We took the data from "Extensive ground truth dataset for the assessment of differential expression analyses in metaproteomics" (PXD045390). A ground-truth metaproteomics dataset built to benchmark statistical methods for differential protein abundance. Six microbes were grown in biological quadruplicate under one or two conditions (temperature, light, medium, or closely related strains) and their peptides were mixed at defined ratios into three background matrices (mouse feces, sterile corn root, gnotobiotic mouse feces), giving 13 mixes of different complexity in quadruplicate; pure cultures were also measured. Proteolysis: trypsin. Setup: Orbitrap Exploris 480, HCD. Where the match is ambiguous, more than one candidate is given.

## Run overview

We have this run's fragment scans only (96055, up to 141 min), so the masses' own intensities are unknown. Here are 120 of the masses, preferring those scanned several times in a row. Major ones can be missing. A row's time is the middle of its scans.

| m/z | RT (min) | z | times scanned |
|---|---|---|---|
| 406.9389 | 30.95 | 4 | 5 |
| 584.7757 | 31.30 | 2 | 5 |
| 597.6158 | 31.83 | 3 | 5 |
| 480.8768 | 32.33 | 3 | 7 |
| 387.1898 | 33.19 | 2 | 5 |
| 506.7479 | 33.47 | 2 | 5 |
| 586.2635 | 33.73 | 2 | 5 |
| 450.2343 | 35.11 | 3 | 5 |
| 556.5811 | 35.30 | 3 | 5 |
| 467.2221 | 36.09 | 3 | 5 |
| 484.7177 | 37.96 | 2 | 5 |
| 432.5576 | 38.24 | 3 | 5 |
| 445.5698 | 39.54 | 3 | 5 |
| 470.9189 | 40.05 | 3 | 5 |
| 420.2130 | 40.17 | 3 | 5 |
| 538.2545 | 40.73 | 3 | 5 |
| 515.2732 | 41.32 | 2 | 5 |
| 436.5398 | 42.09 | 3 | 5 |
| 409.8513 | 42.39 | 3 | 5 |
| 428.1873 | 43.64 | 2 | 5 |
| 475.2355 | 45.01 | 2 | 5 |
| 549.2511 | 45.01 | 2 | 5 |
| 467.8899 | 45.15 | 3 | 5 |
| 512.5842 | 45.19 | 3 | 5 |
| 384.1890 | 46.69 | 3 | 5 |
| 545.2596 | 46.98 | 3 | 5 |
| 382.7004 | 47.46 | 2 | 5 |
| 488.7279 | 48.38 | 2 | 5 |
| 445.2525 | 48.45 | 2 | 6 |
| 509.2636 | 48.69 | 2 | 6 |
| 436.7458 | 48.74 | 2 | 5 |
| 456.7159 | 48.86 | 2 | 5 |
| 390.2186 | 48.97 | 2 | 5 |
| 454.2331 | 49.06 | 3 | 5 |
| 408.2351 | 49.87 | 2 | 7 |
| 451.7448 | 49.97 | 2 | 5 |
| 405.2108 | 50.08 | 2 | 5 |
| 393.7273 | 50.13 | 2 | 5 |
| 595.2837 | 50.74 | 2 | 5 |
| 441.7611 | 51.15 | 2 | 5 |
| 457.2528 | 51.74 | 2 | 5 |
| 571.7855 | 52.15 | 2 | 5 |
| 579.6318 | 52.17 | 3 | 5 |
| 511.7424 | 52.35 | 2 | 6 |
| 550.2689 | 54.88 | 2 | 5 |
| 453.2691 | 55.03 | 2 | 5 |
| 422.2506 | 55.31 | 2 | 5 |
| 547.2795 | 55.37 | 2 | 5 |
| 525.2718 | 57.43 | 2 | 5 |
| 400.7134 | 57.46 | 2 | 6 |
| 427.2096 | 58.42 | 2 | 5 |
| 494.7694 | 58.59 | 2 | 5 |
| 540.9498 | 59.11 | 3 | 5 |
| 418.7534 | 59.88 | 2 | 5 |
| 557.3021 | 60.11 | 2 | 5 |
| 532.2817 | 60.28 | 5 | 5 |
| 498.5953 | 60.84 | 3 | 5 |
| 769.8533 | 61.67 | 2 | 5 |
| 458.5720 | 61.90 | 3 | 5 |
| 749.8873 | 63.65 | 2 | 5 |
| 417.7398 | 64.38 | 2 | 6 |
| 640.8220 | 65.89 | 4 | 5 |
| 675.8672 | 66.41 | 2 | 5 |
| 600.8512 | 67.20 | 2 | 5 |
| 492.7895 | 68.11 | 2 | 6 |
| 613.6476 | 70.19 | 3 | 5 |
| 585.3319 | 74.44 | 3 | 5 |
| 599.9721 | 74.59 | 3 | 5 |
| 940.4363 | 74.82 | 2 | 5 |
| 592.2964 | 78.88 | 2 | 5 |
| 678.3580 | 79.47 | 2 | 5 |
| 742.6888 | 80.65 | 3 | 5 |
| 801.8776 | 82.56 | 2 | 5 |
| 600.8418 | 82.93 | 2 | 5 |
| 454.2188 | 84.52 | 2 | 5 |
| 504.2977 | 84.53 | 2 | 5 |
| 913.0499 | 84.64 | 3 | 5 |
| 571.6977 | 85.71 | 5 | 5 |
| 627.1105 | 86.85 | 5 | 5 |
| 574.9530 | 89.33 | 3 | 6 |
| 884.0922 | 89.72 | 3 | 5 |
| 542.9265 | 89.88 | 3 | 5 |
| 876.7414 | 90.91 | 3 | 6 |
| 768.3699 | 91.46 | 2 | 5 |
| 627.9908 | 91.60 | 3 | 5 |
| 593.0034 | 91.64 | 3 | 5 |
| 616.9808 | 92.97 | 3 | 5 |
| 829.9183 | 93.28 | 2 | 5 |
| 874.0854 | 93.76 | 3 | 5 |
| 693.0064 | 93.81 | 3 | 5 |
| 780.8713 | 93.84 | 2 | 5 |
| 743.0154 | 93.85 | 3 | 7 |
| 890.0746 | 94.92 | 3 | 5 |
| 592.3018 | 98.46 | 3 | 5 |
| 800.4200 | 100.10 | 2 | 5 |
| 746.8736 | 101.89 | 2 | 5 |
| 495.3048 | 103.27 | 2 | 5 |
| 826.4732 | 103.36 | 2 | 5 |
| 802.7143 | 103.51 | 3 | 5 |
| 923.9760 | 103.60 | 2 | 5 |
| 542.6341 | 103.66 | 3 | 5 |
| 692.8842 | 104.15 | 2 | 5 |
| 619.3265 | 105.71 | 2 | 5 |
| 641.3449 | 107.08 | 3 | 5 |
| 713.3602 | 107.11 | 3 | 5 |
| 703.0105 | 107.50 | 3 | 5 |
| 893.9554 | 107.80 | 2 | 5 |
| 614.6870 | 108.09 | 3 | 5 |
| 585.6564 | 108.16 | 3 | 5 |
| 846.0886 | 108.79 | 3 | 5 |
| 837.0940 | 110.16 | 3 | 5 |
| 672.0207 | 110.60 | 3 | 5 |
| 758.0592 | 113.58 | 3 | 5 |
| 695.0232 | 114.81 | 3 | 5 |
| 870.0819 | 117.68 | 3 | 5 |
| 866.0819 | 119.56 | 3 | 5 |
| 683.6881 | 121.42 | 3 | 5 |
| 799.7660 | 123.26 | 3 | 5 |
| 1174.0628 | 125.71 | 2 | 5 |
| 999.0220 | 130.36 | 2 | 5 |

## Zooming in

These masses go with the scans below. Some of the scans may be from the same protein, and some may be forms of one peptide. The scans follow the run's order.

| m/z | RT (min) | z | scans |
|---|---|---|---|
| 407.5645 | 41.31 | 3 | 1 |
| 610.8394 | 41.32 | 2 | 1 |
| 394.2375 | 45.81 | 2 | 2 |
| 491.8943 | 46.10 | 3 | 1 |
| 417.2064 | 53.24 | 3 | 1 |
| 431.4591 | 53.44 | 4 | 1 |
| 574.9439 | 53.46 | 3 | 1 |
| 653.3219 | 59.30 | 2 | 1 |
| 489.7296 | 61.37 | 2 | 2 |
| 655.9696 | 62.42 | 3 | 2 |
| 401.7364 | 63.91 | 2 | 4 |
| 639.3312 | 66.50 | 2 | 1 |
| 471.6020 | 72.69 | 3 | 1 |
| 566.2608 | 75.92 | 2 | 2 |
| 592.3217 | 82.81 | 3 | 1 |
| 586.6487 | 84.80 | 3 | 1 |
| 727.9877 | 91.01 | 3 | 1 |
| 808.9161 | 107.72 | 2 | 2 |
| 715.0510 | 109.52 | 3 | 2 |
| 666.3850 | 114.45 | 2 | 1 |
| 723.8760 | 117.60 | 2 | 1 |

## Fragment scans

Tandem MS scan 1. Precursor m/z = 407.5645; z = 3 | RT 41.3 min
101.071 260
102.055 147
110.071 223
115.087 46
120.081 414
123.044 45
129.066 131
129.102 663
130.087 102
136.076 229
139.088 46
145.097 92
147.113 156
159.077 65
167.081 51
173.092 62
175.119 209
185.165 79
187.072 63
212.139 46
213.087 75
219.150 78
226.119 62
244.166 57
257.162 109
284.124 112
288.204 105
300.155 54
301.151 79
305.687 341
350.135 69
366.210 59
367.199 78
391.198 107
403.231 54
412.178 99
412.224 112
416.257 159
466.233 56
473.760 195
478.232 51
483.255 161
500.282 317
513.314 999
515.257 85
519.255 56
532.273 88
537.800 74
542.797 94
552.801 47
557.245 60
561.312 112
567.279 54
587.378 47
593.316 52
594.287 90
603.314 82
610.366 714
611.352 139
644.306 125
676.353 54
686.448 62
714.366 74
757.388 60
Peptide candidates:
- KAPDAQPPGALR (confident, 99%)
Protein: Acyl CoA dehydrogenase (RL4596, Q1MAF9, Rhizobium johnstonii)
Labelled peaks:
  175.12 y1
  288.20 y2
  416.26 y4
  513.31 y5
  257.16 y5 2+
  610.37 y6
  305.69 y6 2+
  412.22 b4
  483.26 b5
  466.23 b5-NH3
  594.29 b6-NH3
  226.12 int PGA
  284.12 int APD
  101.07 imm Q

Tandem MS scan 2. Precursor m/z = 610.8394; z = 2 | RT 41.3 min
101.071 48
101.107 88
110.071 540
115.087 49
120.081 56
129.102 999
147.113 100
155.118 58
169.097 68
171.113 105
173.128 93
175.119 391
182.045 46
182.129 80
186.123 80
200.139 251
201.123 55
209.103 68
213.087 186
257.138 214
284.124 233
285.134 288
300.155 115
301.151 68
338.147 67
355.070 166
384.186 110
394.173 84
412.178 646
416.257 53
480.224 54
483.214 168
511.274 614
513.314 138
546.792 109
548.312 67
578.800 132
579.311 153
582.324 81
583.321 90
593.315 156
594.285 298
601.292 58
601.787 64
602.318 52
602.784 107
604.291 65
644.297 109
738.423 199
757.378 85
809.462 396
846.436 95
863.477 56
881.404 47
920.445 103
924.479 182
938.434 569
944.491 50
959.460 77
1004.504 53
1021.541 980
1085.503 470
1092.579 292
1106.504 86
The same neutral mass as scan 1, in a different charge state and at about the same time. Recurring here: that scan's y1, y4 and y5.
Peptide candidates:
- KAPDAQPPGALR (confident, 99%)
Protein: Acyl CoA dehydrogenase (RL4596, Q1MAF9, Rhizobium johnstonii)
Labelled peaks:
  175.12 y1
  416.26 y4
  513.31 y5
  738.42 y7
  809.46 y8
  1021.54 y10
  511.27 y10 2+
  1092.58 y11
  546.79 y11 2+
  200.14 b2
  182.13 b2-H2O
  594.29 b6-NH3
  101.11 a1
  284.12 int APD
  101.07 imm Q

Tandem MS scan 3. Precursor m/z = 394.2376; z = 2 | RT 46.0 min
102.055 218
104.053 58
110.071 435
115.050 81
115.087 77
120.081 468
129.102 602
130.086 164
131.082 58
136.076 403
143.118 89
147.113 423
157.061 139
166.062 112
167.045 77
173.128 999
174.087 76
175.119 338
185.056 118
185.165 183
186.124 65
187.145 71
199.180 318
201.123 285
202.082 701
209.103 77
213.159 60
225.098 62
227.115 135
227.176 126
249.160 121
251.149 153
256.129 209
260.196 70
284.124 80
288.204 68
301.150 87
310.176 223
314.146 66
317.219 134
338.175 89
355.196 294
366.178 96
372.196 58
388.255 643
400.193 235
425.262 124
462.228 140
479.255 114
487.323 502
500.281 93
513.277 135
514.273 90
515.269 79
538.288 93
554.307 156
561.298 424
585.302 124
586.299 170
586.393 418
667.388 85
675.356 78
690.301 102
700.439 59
Peptide candidates:
- SNVVAGLK (confident, 99%)
Protein: Acyl CoA dehydrogenase (RL4596, Q1MAF9, Rhizobium johnstonii)
Labelled peaks:
  147.11 y1
  260.20 y2
  317.22 y3
  388.26 y4
  487.32 y5
  586.39 y6
  700.44 y7
  202.08 b2
  301.15 b3
  129.10 y1-H2O
  130.09 y1-NH3
  185.06 b2-NH3
  284.12 b3-NH3
  174.09 a2

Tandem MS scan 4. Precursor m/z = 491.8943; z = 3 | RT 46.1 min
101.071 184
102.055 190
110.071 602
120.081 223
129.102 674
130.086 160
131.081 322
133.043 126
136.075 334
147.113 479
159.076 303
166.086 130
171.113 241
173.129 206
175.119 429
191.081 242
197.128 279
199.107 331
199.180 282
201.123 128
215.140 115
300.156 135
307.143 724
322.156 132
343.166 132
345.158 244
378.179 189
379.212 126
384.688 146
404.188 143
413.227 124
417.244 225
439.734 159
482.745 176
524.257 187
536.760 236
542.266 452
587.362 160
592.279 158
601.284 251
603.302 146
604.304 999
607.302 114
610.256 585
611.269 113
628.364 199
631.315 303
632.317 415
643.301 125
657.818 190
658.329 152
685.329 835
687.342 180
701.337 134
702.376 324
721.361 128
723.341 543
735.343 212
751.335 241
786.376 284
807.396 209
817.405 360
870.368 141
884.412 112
Peptide candidates:
- DAHSAQLM[Oxidation]ISNDR (fairly confident, 90%)
Protein: Acyl CoA dehydrogenase (RL4596, Q1MAF9, Rhizobium johnstonii)
Labelled peaks:
  175.12 y1
  404.19 y3
  604.30 y5
  751.34 y6
  610.26 b6
  723.34 b7
  870.37 b8
  687.34 y6-CH4SO
  159.08 a2
  101.07 imm Q
  110.07 imm H

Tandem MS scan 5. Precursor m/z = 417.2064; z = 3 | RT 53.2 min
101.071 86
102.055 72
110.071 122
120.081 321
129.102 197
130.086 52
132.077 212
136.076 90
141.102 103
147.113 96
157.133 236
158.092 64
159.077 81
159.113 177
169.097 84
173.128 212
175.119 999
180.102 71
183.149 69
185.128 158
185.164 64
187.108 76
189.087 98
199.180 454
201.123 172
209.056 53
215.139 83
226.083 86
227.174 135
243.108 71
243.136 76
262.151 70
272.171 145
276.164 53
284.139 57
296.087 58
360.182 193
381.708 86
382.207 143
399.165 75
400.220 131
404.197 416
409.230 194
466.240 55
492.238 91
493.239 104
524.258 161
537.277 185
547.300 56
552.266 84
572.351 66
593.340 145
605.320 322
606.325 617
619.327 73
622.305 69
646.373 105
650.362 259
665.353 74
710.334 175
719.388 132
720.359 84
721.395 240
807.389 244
Peptide candidates:
- NQSLPWDHPR (confident, 99%)
Protein: MarR family transcriptional regulator (RL2708, Q1MFS6, Rhizobium johnstonii)
Labelled peaks:
  175.12 y1
  272.17 y2
  409.23 y3
  524.26 y4
  710.33 y5
  807.39 y6
  404.20 y6 2+
  243.11 b2
  158.09 y1-NH3
  226.08 b2-NH3
  399.17 int PWD
  101.07 imm Q
  110.07 imm H

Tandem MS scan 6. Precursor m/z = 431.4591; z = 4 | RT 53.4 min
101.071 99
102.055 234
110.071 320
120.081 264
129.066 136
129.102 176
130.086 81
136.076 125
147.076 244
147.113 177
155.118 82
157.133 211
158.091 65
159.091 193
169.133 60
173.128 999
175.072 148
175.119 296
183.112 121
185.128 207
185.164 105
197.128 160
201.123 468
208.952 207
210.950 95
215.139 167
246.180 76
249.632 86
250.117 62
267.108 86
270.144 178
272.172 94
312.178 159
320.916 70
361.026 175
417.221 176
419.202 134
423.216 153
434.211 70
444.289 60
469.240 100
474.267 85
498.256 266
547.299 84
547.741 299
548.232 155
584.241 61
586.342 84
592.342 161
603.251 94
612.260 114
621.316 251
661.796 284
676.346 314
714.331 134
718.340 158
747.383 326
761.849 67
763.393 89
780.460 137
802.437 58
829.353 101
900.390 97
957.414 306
Peptide candidates:
- LSSLVEHGADSEWHR (confident, 99%)
Protein: Acyl CoA dehydrogenase (RL4596, Q1MAF9, Rhizobium johnstonii)
Labelled peaks:
  175.12 y1
  312.18 y2
  498.26 y3
  249.63 y3 2+
  714.33 y5
  829.35 y6
  900.39 y7
  957.41 y8
  547.74 y9 2+
  612.26 y10 2+
  661.80 y11 2+
  718.34 y12 2+
  761.85 y13 2+
  201.12 b2
  158.09 y1-NH3
  603.25 y10-H2O 2+
  183.11 b2-H2O
  270.14 b3-H2O
  173.13 a2
  101.07 int GA-CO
  129.07 int GA
  147.08 int SS-CO
  175.07 int SS
  267.11 int EH
  102.06 imm E
  110.07 imm H
  159.09 imm W

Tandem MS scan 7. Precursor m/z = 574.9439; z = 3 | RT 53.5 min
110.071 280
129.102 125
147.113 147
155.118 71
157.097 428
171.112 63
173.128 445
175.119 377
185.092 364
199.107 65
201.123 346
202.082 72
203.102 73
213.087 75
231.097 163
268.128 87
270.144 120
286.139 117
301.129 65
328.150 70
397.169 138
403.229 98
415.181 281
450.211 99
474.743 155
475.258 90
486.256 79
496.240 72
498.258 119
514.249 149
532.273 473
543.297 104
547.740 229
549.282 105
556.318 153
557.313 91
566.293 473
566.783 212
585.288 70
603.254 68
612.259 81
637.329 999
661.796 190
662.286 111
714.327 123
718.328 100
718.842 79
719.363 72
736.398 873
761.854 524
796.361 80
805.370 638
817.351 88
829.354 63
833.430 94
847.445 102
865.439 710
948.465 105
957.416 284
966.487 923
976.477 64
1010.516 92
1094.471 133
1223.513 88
Same neutral mass as scan 6, in a different charge state and at about the same time. Shared peaks include scan 6's y3, y5, y6, y8, y9 2+, y10 2+, y11 2+ and y13 2+.
Peptide candidates:
- LSSLVEHGADSEWHR (confident, 99%)
Protein: Acyl CoA dehydrogenase (RL4596, Q1MAF9, Rhizobium johnstonii)
Labelled peaks:
  175.12 y1
  498.26 y3
  714.33 y5
  829.35 y6
  415.18 y6 2+
  957.42 y8
  1094.47 y9
  547.74 y9 2+
  1223.51 y10
  612.26 y10 2+
  661.80 y11 2+
  761.85 y13 2+
  805.37 y14 2+
  201.12 b2
  603.25 y10-H2O 2+
  796.36 y14-H2O 2+
  270.14 b3-H2O
  496.24 b10-H2O 2+
  173.13 a2
  110.07 imm H
Another precursor seems to contribute: SPTEVAYVER, charge 2, m/z 575.79; its peaks: b2 185.09, b3 286.14, y3 403.23, b5 514.25, y4 566.29, b6 585.29, y5 637.33, y6 736.40, y7 865.44, y8 966.49

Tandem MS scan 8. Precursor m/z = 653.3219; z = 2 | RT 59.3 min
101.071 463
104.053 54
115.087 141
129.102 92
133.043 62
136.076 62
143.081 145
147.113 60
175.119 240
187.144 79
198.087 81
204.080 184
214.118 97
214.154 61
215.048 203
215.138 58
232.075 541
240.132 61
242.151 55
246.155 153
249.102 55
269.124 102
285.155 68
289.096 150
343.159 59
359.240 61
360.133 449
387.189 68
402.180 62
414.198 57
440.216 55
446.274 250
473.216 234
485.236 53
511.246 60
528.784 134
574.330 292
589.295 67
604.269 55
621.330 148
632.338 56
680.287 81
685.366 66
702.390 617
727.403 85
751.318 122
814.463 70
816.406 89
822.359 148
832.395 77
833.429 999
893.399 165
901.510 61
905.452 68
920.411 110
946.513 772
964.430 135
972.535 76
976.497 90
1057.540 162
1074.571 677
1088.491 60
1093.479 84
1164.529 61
Peptide candidates:
- AC[Carbamidomethyl]QLMQQSLAR (confident, 99%)
Protein: MarR family transcriptional regulator (RL2708, Q1MFS6, Rhizobium johnstonii)
Labelled peaks:
  175.12 y1
  246.16 y2
  359.24 y3
  446.27 y4
  574.33 y5
  702.39 y6
  833.43 y7
  946.51 y8
  1074.57 y9
  232.08 b2
  360.13 b3
  473.22 b4
  685.37 y6-NH3
  816.41 y7-NH3
  1057.54 y9-NH3
  528.78 y9-H2O 2+
  204.08 a2
  214.15 int QL-CO
  242.15 int QL
  289.10 int C[Carbamidomethyl]Q
  402.18 int C[Carbamidomethyl]QL
  101.07 imm Q
  104.05 imm M
  133.04 imm C(cam)
Another precursor seems to contribute: AAAM[Oxidation]NGWIDGER, charge 2, m/z 653.80; its peaks: b2 143.08, b3 214.12, y5 589.30, y7 832.40, y9 1093.48

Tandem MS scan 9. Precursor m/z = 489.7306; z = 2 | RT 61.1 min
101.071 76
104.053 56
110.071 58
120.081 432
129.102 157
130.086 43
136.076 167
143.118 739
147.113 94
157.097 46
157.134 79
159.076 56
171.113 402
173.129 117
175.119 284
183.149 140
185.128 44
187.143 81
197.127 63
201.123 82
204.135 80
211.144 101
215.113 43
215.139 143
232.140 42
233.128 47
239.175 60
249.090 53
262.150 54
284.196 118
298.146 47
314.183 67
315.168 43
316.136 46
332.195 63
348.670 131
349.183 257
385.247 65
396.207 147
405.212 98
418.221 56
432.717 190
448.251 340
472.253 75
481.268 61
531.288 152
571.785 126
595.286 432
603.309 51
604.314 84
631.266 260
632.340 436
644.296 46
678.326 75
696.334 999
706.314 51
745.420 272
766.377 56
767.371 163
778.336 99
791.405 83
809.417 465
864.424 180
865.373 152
Peptide candidates:
- ISFPDEDR (fairly confident, 90%)
Protein: Molybdenum-pterin binding protein (mopB, Q1MA69, Rhizobium johnstonii)
Labelled peaks:
  175.12 y1
  631.27 y5
  316.14 y5 2+
  778.34 y6
  865.37 y7
  201.12 b2
  173.13 a2
  120.08 imm F
Another precursor seems to contribute: GLLTM[Oxidation]VSSR, charge 2, m/z 490.27; its peaks: b2 171.11, y2 262.15, b3 284.20, y3 349.18, b4 385.25, y4 448.25, y5 595.29, y6 696.33, y7 809.42

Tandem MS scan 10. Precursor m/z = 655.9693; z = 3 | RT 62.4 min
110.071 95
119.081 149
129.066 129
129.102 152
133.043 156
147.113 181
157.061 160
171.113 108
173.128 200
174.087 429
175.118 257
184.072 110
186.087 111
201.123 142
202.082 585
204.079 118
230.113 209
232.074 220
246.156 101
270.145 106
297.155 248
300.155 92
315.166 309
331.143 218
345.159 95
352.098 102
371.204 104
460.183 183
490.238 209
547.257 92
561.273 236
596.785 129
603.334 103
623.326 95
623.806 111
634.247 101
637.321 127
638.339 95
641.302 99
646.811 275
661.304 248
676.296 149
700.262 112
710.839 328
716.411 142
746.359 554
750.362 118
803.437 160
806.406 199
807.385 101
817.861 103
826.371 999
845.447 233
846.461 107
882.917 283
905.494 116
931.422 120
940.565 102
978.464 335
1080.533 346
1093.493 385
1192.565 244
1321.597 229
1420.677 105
Peptide candidates:
- NSIC[Carbamidomethyl]AVEVDGDTC[Carbamidomethyl]RLEK (confident, 99%)
Protein: Acyl CoA dehydrogenase (RL4596, Q1MAF9, Rhizobium johnstonii)
Labelled peaks:
  147.11 y1
  978.46 y8
  1093.49 y9
  547.26 y9 2+
  1192.57 y10
  596.79 y10 2+
  1321.60 y11
  661.30 y11 2+
  1420.68 y12
  710.84 y12 2+
  746.36 y13 2+
  826.37 y14 2+
  882.92 y15 2+
  202.08 b2
  315.17 b3
  129.10 y1-H2O
  817.86 y14-NH3 2+
  184.07 b2-H2O
  297.16 b3-H2O
  174.09 a2
  171.11 int AV
  173.13 int SI-CO
  201.12 int SI
  204.08 int C[Carbamidomethyl]A-CO
  232.07 int C[Carbamidomethyl]A
  300.16 int AVE
  331.14 int C[Carbamidomethyl]AV
  345.16 int IC[Carbamidomethyl]A
  460.18 int C[Carbamidomethyl]AVE
  133.04 imm C(cam)

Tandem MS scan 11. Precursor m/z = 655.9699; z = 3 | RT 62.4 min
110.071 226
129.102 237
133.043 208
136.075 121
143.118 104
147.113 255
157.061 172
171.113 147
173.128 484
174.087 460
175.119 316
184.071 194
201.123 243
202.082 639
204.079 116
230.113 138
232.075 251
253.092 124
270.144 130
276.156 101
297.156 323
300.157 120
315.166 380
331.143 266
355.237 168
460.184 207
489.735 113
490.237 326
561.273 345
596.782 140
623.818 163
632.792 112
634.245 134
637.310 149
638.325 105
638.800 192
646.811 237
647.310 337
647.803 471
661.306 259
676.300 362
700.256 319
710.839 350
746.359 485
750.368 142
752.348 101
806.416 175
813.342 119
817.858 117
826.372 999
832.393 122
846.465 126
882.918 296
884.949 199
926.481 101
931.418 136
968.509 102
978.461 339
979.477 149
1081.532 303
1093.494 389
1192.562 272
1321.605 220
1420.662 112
Same precursor as scan 10 and at about the same time. Shared peaks include that scan's y10 2+, y11, y11 2+, y12, y12 2+, y13 2+, y14 2+ and y15 2+.
Peptide candidates:
- NSIC[Carbamidomethyl]AVEVDGDTC[Carbamidomethyl]RLEK (confident, 99%)
Protein: Acyl CoA dehydrogenase (RL4596, Q1MAF9, Rhizobium johnstonii)
Labelled peaks:
  147.11 y1
  276.16 y2
  806.42 y6
  978.46 y8
  489.74 y8 2+
  1093.49 y9
  1192.56 y10
  596.78 y10 2+
  1321.61 y11
  661.31 y11 2+
  1420.66 y12
  710.84 y12 2+
  746.36 y13 2+
  826.37 y14 2+
  882.92 y15 2+
  202.08 b2
  315.17 b3
  129.10 y1-H2O
  817.86 y14-NH3 2+
  184.07 b2-H2O
  297.16 b3-H2O
  174.09 a2
  143.12 int AV-CO
  171.11 int AV
  173.13 int SI-CO
  201.12 int SI
  204.08 int C[Carbamidomethyl]A-CO
  232.08 int C[Carbamidomethyl]A
  300.16 int AVE
  331.14 int C[Carbamidomethyl]AV
  460.18 int C[Carbamidomethyl]AVE
  133.04 imm C(cam)

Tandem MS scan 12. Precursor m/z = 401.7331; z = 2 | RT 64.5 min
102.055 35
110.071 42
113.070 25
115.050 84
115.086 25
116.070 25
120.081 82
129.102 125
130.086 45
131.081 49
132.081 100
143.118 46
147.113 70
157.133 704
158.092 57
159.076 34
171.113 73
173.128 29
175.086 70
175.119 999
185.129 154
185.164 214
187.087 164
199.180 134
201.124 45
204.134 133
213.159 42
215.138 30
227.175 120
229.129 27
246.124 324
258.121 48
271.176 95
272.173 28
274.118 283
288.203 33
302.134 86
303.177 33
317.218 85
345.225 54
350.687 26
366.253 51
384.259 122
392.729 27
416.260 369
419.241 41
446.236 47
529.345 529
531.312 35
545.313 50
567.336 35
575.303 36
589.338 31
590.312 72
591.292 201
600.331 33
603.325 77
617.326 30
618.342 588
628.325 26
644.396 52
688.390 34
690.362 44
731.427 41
Peptide candidates:
- SWIAVAR (leaning, 65%)
- ALSDVLGK (doubtful, 15%)
- none of these (doubtful, 20%)
Protein: MarR family transcriptional regulator (RL2708, Q1MFS6, Rhizobium johnstonii), if the peptide is right
Labelled peaks (top candidate):
  175.12 y1
  345.23 y3
  416.26 y4
  529.35 y5
  274.12 b2
  158.09 y1-NH3
  229.13 y2-NH3
  246.12 a2
  392.73 parent-H2O 2+

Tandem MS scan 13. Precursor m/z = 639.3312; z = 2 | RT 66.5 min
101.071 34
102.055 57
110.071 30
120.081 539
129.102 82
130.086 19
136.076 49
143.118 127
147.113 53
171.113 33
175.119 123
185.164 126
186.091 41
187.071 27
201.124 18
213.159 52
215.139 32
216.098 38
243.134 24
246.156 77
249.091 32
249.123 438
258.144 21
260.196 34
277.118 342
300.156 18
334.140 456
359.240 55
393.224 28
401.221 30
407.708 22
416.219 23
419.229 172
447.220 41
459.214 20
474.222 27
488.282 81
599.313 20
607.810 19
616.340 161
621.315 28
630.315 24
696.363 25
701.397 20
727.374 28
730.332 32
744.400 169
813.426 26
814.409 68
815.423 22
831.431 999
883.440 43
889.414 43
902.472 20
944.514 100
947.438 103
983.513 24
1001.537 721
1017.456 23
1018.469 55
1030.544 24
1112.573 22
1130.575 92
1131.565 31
Peptide candidates:
- FEGISQQELAR (confident, 99%)
Protein: MarR family transcriptional regulator (RL2708, Q1MFS6, Rhizobium johnstonii)
Labelled peaks:
  175.12 y1
  246.16 y2
  359.24 y3
  488.28 y4
  616.34 y5
  744.40 y6
  831.43 y7
  416.22 y7 2+
  944.51 y8
  1001.54 y9
  1130.58 y10
  277.12 b2
  334.14 b3
  447.22 b4
  599.31 y5-NH3
  727.37 y6-NH3
  813.43 y7-H2O
  814.41 y7-NH3
  407.71 y7-NH3 2+
  1112.57 y10-H2O
  249.12 a2
  419.23 a4
  143.12 int GI-CO
  171.11 int GI
  187.07 int EG
  201.12 int IS
  215.14 int EL-CO
  216.10 int SQ
  243.13 int EL
  258.14 int GIS
  300.16 int EGI
  101.07 imm Q
  102.06 imm E
  120.08 imm F

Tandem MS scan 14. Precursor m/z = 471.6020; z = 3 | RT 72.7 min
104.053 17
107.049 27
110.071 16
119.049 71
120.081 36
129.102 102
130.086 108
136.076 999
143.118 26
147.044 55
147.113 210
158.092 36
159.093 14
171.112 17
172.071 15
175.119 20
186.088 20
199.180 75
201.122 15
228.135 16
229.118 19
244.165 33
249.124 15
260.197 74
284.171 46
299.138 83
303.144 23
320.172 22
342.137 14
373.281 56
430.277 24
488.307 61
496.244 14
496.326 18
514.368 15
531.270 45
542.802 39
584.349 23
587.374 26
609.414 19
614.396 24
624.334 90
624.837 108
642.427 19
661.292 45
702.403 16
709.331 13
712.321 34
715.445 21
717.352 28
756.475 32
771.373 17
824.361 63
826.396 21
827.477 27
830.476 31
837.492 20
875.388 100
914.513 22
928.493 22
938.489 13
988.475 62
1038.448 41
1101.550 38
Peptide candidates:
- ILGNTSSMLLVHK (confident, 99%)
Protein: Acyl CoA dehydrogenase (RL4596, Q1MAF9, Rhizobium johnstonii)
Labelled peaks:
  147.11 y1
  284.17 y2
  496.33 y4
  609.41 y5
  827.48 y7
  914.51 y8
  129.10 y1-H2O
  130.09 y1-NH3
  624.84 b12-H2O 2+
  199.18 a2
  104.05 imm M
  110.07 imm H
Another precursor seems to contribute: YYRPEDVDLLK, charge 3, m/z 470.91; its peaks: y2 260.20, y3 373.28, y4 488.31, y5 587.37, y6 702.40, b5 709.33, b6 824.36, y8 928.49, b8 1038.45

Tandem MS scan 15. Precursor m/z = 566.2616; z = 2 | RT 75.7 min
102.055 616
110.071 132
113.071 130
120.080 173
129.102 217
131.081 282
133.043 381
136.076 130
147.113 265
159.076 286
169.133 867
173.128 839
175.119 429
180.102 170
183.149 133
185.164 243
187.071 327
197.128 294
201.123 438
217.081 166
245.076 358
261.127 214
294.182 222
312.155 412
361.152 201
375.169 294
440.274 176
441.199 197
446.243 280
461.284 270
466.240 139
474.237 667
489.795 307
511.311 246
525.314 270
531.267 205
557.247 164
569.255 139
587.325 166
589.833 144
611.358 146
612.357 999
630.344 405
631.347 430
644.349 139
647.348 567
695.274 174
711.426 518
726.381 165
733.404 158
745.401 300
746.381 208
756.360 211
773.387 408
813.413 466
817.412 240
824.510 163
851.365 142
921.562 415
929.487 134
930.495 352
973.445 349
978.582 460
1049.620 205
Peptide candidates:
- GTC[Carbamidomethyl]SDGFLFK (fairly confident, 90%)
Protein: Acyl CoA dehydrogenase (RL4596, Q1MAF9, Rhizobium johnstonii)
Labelled peaks:
  147.11 y1
  294.18 y2
  611.36 y5
  726.38 y6
  813.41 y7
  973.45 y8
  159.08 b2
  129.10 y1-H2O
  131.08 a2
  120.08 imm F
  133.04 imm C(cam)
Another precursor seems to contribute: IM[Oxidation]NVIGEPVDEAGPLVTAHKR, charge 4, m/z 566.30; its peaks: y1 175.12, b2 261.13, b3 375.17, y3 440.27, b4 474.24, y4 511.31, b5 587.33, y5 612.36, y6 711.43, b7 773.39, y7 824.51, y8 921.56, y9 978.58, y10 1049.62

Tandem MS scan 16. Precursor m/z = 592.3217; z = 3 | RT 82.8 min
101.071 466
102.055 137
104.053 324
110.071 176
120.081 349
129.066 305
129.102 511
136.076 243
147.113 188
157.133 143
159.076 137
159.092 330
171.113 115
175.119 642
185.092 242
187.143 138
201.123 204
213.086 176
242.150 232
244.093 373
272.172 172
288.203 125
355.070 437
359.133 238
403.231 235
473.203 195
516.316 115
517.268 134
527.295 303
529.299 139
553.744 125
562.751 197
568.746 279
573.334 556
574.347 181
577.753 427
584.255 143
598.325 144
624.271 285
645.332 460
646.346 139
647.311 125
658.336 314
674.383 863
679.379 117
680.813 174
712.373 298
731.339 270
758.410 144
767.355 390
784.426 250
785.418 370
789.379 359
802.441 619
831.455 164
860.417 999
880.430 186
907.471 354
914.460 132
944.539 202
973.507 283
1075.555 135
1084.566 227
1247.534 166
Peptide candidates:
- KLSEEAMAIQTGLIDR (fairly confident, 90%)
Protein: MarR family transcriptional regulator (RL2708, Q1MFS6, Rhizobium johnstonii)
Labelled peaks:
  175.12 y1
  403.23 y3
  516.32 y4
  573.33 y5
  674.38 y6
  802.44 y7
  658.34 b6
  789.38 b7
  860.42 b8
  973.51 b9
  784.43 y7-H2O
  785.42 y7-NH3
  101.07 imm Q
  102.06 imm E
  104.05 imm M

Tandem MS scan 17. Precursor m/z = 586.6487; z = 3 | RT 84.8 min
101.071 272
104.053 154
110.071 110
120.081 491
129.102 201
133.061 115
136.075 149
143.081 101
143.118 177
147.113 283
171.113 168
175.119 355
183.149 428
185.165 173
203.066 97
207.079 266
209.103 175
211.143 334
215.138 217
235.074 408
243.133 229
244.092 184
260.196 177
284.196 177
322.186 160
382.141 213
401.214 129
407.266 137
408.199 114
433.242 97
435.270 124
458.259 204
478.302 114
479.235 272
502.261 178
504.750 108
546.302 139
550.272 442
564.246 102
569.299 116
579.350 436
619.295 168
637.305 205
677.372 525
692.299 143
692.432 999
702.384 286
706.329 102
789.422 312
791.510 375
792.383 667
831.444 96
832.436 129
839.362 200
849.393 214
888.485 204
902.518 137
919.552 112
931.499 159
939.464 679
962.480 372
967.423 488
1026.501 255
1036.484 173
Peptide candidates:
- AHAQAASSDQVLTAFLK (fairly confident, 90%)
Protein: Acyl CoA dehydrogenase (RL4596, Q1MAF9, Rhizobium johnstonii)
Labelled peaks:
  147.11 y1
  260.20 y2
  407.27 y3
  478.30 y4
  579.35 y5
  692.43 y6
  791.51 y7
  919.55 y8
  209.10 b2
  408.20 b4
  479.24 b5
  550.27 b6
  637.31 b7
  839.36 b9
  967.42 b10
  129.10 y1-H2O
  619.30 b7-H2O
  706.33 b8-H2O
  433.24 int LTAF
  101.07 imm Q
  110.07 imm H
  120.08 imm F
Another precursor seems to contribute: GLIVSGVLSGNR, charge 2, m/z 586.35; its peaks: b2 171.11, y1 175.12, b3 284.20, y5 546.30, y7 702.38, y8 789.42, y9 888.49

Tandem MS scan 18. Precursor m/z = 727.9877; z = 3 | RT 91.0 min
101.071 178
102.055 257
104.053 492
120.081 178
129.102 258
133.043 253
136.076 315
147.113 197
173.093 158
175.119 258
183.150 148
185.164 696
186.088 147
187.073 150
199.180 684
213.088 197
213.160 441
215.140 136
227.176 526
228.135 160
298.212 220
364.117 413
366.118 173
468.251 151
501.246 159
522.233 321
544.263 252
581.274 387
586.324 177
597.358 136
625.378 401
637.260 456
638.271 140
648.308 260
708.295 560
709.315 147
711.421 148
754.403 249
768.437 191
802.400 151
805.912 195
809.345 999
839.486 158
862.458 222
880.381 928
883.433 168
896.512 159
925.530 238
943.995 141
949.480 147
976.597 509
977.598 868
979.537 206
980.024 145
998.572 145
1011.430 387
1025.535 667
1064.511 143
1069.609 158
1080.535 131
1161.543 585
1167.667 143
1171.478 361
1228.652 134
Peptide candidates:
- VLSDEPIEQC[Carbamidomethyl]MATADSMER (confident, 99%)
Protein: MarR family transcriptional regulator (RL2708, Q1MFS6, Rhizobium johnstonii)
Labelled peaks:
  175.12 y1
  522.23 y4
  637.26 y5
  708.30 y6
  809.35 y7
  880.38 y8
  1011.43 y9
  213.16 b2
  544.26 b5
  754.40 b7
  883.43 b8
  185.16 a2
  101.07 imm Q
  102.06 imm E
  104.05 imm M
  133.04 imm C(cam)

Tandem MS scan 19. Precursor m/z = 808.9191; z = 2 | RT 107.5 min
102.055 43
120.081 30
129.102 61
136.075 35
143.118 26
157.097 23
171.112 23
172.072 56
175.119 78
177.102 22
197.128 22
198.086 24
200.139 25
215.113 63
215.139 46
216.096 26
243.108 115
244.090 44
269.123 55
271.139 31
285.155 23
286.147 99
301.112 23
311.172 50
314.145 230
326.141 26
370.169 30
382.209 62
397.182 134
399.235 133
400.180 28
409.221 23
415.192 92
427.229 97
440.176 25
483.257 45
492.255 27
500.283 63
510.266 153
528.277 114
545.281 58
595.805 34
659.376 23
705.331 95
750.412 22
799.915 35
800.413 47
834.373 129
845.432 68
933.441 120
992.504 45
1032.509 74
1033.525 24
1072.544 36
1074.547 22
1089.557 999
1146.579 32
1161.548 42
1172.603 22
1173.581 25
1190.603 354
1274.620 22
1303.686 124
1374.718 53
Peptide candidates:
- GGGAALTPFGEELLER (confident, 99%)
Protein: Molybdenum-pterin binding protein (mopB, Q1MA69, Rhizobium johnstonii)
Labelled peaks:
  175.12 y1
  659.38 y5
  845.43 y7
  992.50 y8
  1089.56 y9
  545.28 y9 2+
  1190.60 y10
  595.81 y10 2+
  1303.69 y11
  1374.72 y12
  172.07 b3
  243.11 b4
  314.15 b5
  427.23 b6
  528.28 b7
  286.15 y2-H2O
  399.24 y3-H2O
  1173.58 y10-NH3
  409.22 b6-H2O
  510.27 b7-H2O
  215.11 a4
  500.28 a7
  799.92 parent-H2O 2+
  197.13 int LT-H2O
  215.14 int LT
  102.06 imm E
  120.08 imm F
  800.41 parent-H2O 2+ iso1

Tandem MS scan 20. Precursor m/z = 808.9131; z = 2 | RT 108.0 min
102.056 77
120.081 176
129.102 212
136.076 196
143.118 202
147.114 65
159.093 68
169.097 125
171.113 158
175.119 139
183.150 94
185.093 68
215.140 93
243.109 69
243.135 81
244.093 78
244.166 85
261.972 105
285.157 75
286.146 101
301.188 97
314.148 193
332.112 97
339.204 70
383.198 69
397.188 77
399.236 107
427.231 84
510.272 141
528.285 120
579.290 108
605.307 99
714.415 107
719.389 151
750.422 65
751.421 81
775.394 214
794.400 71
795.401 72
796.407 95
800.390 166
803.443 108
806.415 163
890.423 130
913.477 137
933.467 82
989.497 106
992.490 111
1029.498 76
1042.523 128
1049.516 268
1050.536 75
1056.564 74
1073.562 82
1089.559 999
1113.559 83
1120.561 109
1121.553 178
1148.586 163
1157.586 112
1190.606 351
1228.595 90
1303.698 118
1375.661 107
Same precursor as scan 19 and at about the same time. Shared peaks include that scan's b4, b5, b6, y1, y9, y10 and y11.
Peptide candidates:
- GGGAALTPFGEELLER (fairly confident, 90%)
Protein: Molybdenum-pterin binding protein (mopB, Q1MA69, Rhizobium johnstonii)
Labelled peaks:
  175.12 y1
  1089.56 y9
  1190.61 y10
  1303.70 y11
  243.11 b4
  314.15 b5
  427.23 b6
  399.24 y3-H2O
  510.27 b7-H2O
  102.06 imm E
  120.08 imm F

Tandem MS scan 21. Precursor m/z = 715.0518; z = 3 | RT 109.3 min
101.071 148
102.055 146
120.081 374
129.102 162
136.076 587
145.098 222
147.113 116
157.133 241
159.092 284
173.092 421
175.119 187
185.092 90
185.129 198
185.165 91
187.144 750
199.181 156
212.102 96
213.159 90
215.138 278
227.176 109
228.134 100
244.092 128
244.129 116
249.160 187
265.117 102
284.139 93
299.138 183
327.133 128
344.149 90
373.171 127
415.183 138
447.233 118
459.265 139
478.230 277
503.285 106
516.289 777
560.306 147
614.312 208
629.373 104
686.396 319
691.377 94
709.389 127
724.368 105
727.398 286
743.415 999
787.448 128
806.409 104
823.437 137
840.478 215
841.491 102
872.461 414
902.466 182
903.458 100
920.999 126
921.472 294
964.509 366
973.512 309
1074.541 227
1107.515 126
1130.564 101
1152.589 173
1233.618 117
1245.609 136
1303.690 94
Peptide candidates:
- TAAEQLLIASATTEGGIGGNLR (confident, 99%)
Protein: Acyl CoA dehydrogenase (RL4596, Q1MAF9, Rhizobium johnstonii)
Labelled peaks:
  175.12 y1
  459.27 y4
  516.29 y5
  629.37 y6
  686.40 y7
  743.42 y8
  872.46 y9
  973.51 y10
  173.09 b2
  244.13 b3
  373.17 b4
  614.31 b6
  727.40 b7
  840.48 b8
  709.39 b7-H2O
  145.10 a2
  228.13 int GGI
  244.09 int EGG
  101.07 imm Q
  102.06 imm E

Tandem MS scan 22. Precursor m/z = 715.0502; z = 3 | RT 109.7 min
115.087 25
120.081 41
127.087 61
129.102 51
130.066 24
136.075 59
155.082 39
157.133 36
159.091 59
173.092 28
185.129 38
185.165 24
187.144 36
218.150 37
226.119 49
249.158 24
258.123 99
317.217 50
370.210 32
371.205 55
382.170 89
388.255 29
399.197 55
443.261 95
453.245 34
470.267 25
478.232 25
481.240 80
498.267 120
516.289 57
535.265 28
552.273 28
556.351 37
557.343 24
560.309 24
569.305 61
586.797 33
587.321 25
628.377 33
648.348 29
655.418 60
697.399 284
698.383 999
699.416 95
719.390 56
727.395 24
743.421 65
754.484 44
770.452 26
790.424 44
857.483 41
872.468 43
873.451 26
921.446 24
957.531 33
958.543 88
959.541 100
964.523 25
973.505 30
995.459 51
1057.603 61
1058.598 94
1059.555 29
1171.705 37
Same precursor as scan 21 and at about the same time. Recurring here: scan 21's b2, b7, y5, y8, y9 and y10.
Peptide candidates:
- TAAEQLLIASATTEGGIGGNLR (fairly confident, 90%)
Protein: Acyl CoA dehydrogenase (RL4596, Q1MAF9, Rhizobium johnstonii)
Labelled peaks:
  516.29 y5
  743.42 y8
  872.47 y9
  973.51 y10
  173.09 b2
  727.40 b7
  155.08 b2-H2O
  226.12 b3-H2O

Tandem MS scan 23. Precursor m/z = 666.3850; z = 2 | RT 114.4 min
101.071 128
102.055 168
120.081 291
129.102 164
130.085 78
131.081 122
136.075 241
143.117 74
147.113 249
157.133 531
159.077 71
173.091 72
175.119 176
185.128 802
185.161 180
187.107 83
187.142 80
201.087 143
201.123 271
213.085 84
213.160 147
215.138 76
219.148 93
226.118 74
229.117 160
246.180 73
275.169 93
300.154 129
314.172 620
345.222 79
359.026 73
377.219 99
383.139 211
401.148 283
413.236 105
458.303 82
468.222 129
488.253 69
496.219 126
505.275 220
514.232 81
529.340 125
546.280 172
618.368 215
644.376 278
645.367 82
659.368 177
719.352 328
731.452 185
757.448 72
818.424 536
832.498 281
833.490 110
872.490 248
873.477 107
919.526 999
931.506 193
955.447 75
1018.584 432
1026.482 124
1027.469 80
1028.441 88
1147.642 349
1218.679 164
Peptide candidates:
- LAEVSTLLQMVK (confident, 99%)
Protein: Acyl CoA dehydrogenase (RL4596, Q1MAF9, Rhizobium johnstonii)
Labelled peaks:
  147.11 y1
  246.18 y2
  377.22 y3
  505.28 y4
  618.37 y5
  731.45 y6
  832.50 y7
  919.53 y8
  1018.58 y9
  1147.64 y10
  1218.68 y11
  185.13 b2
  314.17 b3
  413.24 b4
  129.10 y1-H2O
  130.09 y1-NH3
  488.25 y4-NH3
  157.13 a2
  173.09 int AE-CO
  187.11 int VS
  187.14 int TL-CO
  201.09 int AE
  201.12 int EV-CO
  215.14 int TL
  229.12 int EV
  300.15 int AEV
  101.07 imm Q
  102.06 imm E
Another precursor seems to contribute: IVPHDETYAVDLDALLGR, charge 3, m/z 666.35; its peaks: y1 175.12, b2 213.16, y3 345.22, y6 644.38, b8 955.45, b9 1026.48

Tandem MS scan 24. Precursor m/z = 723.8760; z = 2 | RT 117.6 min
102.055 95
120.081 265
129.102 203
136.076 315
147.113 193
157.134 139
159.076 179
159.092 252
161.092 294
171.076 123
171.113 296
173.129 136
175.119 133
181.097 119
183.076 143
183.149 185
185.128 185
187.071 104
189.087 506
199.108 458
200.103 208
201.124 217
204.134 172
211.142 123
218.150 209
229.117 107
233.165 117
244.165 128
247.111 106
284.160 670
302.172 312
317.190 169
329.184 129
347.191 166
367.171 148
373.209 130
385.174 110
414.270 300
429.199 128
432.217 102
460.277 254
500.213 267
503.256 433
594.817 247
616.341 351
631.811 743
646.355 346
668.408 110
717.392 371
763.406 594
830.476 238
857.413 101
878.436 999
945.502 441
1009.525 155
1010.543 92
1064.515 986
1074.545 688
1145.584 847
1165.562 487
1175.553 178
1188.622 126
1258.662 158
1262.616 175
Peptide candidates:
- TSLAEDLAWLEAK (confident, 99%)
Protein: Molybdenum-pterin binding protein (mopB, Q1MA69, Rhizobium johnstonii)
Labelled peaks:
  147.11 y1
  218.15 y2
  347.19 y3
  460.28 y4
  646.36 y5
  717.39 y6
  830.48 y7
  945.50 y8
  1074.55 y9
  1145.58 y10
  1258.66 y11
  189.09 b2
  302.17 b3
  373.21 b4
  129.10 y1-H2O
  201.12 y2-NH3
  329.18 y3-H2O
  171.08 b2-H2O
  284.16 b3-H2O
  161.09 a2
  429.20 int LAED
  102.06 imm E
  159.09 imm W

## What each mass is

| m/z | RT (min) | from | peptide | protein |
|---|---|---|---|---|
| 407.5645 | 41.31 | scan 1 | KAPDAQPPGALR | Acyl CoA dehydrogenase (Q1MAF9) |
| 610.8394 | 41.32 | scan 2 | KAPDAQPPGALR | Acyl CoA dehydrogenase (Q1MAF9) |
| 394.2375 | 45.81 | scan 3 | SNVVAGLK | Acyl CoA dehydrogenase (Q1MAF9) |
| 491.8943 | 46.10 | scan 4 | DAHSAQLM[Oxidation]ISNDR | Acyl CoA dehydrogenase (Q1MAF9) |
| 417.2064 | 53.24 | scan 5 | NQSLPWDHPR | MarR family transcriptional regulator (Q1MFS6) |
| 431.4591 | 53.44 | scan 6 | LSSLVEHGADSEWHR | Acyl CoA dehydrogenase (Q1MAF9) |
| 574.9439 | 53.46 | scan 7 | LSSLVEHGADSEWHR | Acyl CoA dehydrogenase (Q1MAF9) |
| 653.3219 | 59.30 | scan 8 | AC[Carbamidomethyl]QLMQQSLAR | MarR family transcriptional regulator (Q1MFS6) |
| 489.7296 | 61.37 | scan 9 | ISFPDEDR | mopB |
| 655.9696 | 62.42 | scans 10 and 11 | NSIC[Carbamidomethyl]AVEVDGDTC[Carbamidomethyl]RLEK | Acyl CoA dehydrogenase (Q1MAF9) |
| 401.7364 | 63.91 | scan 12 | SWIAVAR (uncertain) | MarR family transcriptional regulator (Q1MFS6), if the peptide is right |
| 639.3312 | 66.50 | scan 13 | FEGISQQELAR | MarR family transcriptional regulator (Q1MFS6) |
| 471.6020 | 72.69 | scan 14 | ILGNTSSMLLVHK | Acyl CoA dehydrogenase (Q1MAF9) |
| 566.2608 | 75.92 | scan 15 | GTC[Carbamidomethyl]SDGFLFK | Acyl CoA dehydrogenase (Q1MAF9) |
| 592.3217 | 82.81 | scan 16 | KLSEEAMAIQTGLIDR | MarR family transcriptional regulator (Q1MFS6) |
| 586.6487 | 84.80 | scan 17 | AHAQAASSDQVLTAFLK | Acyl CoA dehydrogenase (Q1MAF9) |
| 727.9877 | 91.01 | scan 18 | VLSDEPIEQC[Carbamidomethyl]MATADSMER | MarR family transcriptional regulator (Q1MFS6) |
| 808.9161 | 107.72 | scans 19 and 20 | GGGAALTPFGEELLER | mopB |
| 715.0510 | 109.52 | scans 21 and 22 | TAAEQLLIASATTEGGIGGNLR | Acyl CoA dehydrogenase (Q1MAF9) |
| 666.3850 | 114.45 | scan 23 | LAEVSTLLQMVK | Acyl CoA dehydrogenase (Q1MAF9) |
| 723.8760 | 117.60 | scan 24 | TSLAEDLAWLEAK | mopB |

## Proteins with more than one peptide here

- Scans 1, 2, 3, 4, 6, 7, 10, 11, 14, 15, 17, 21, 22 and 23: 10 peptides of Acyl CoA dehydrogenase (RL4596, Q1MAF9, Rhizobium johnstonii). These scans cover residues 93-107, 113-151, 171-187, 205-214, 268-299 and 361-386 of its 393 residues.
- Scans 5, 8, 13, 16 and 18: 5 peptides of MarR family transcriptional regulator (RL2708, Q1MFS6, Rhizobium johnstonii). These scans cover residues 4-13, 23-33, 54-64 and 108-142 of its 155 residues. Scan 12 may belong here too.
- Scans 9, 19, 20 and 24: 3 peptides of Molybdenum-pterin binding protein (mopB, Q1MA69, Rhizobium johnstonii). These scans cover residues 15-22, 79-94 and 104-116 of its 125 residues.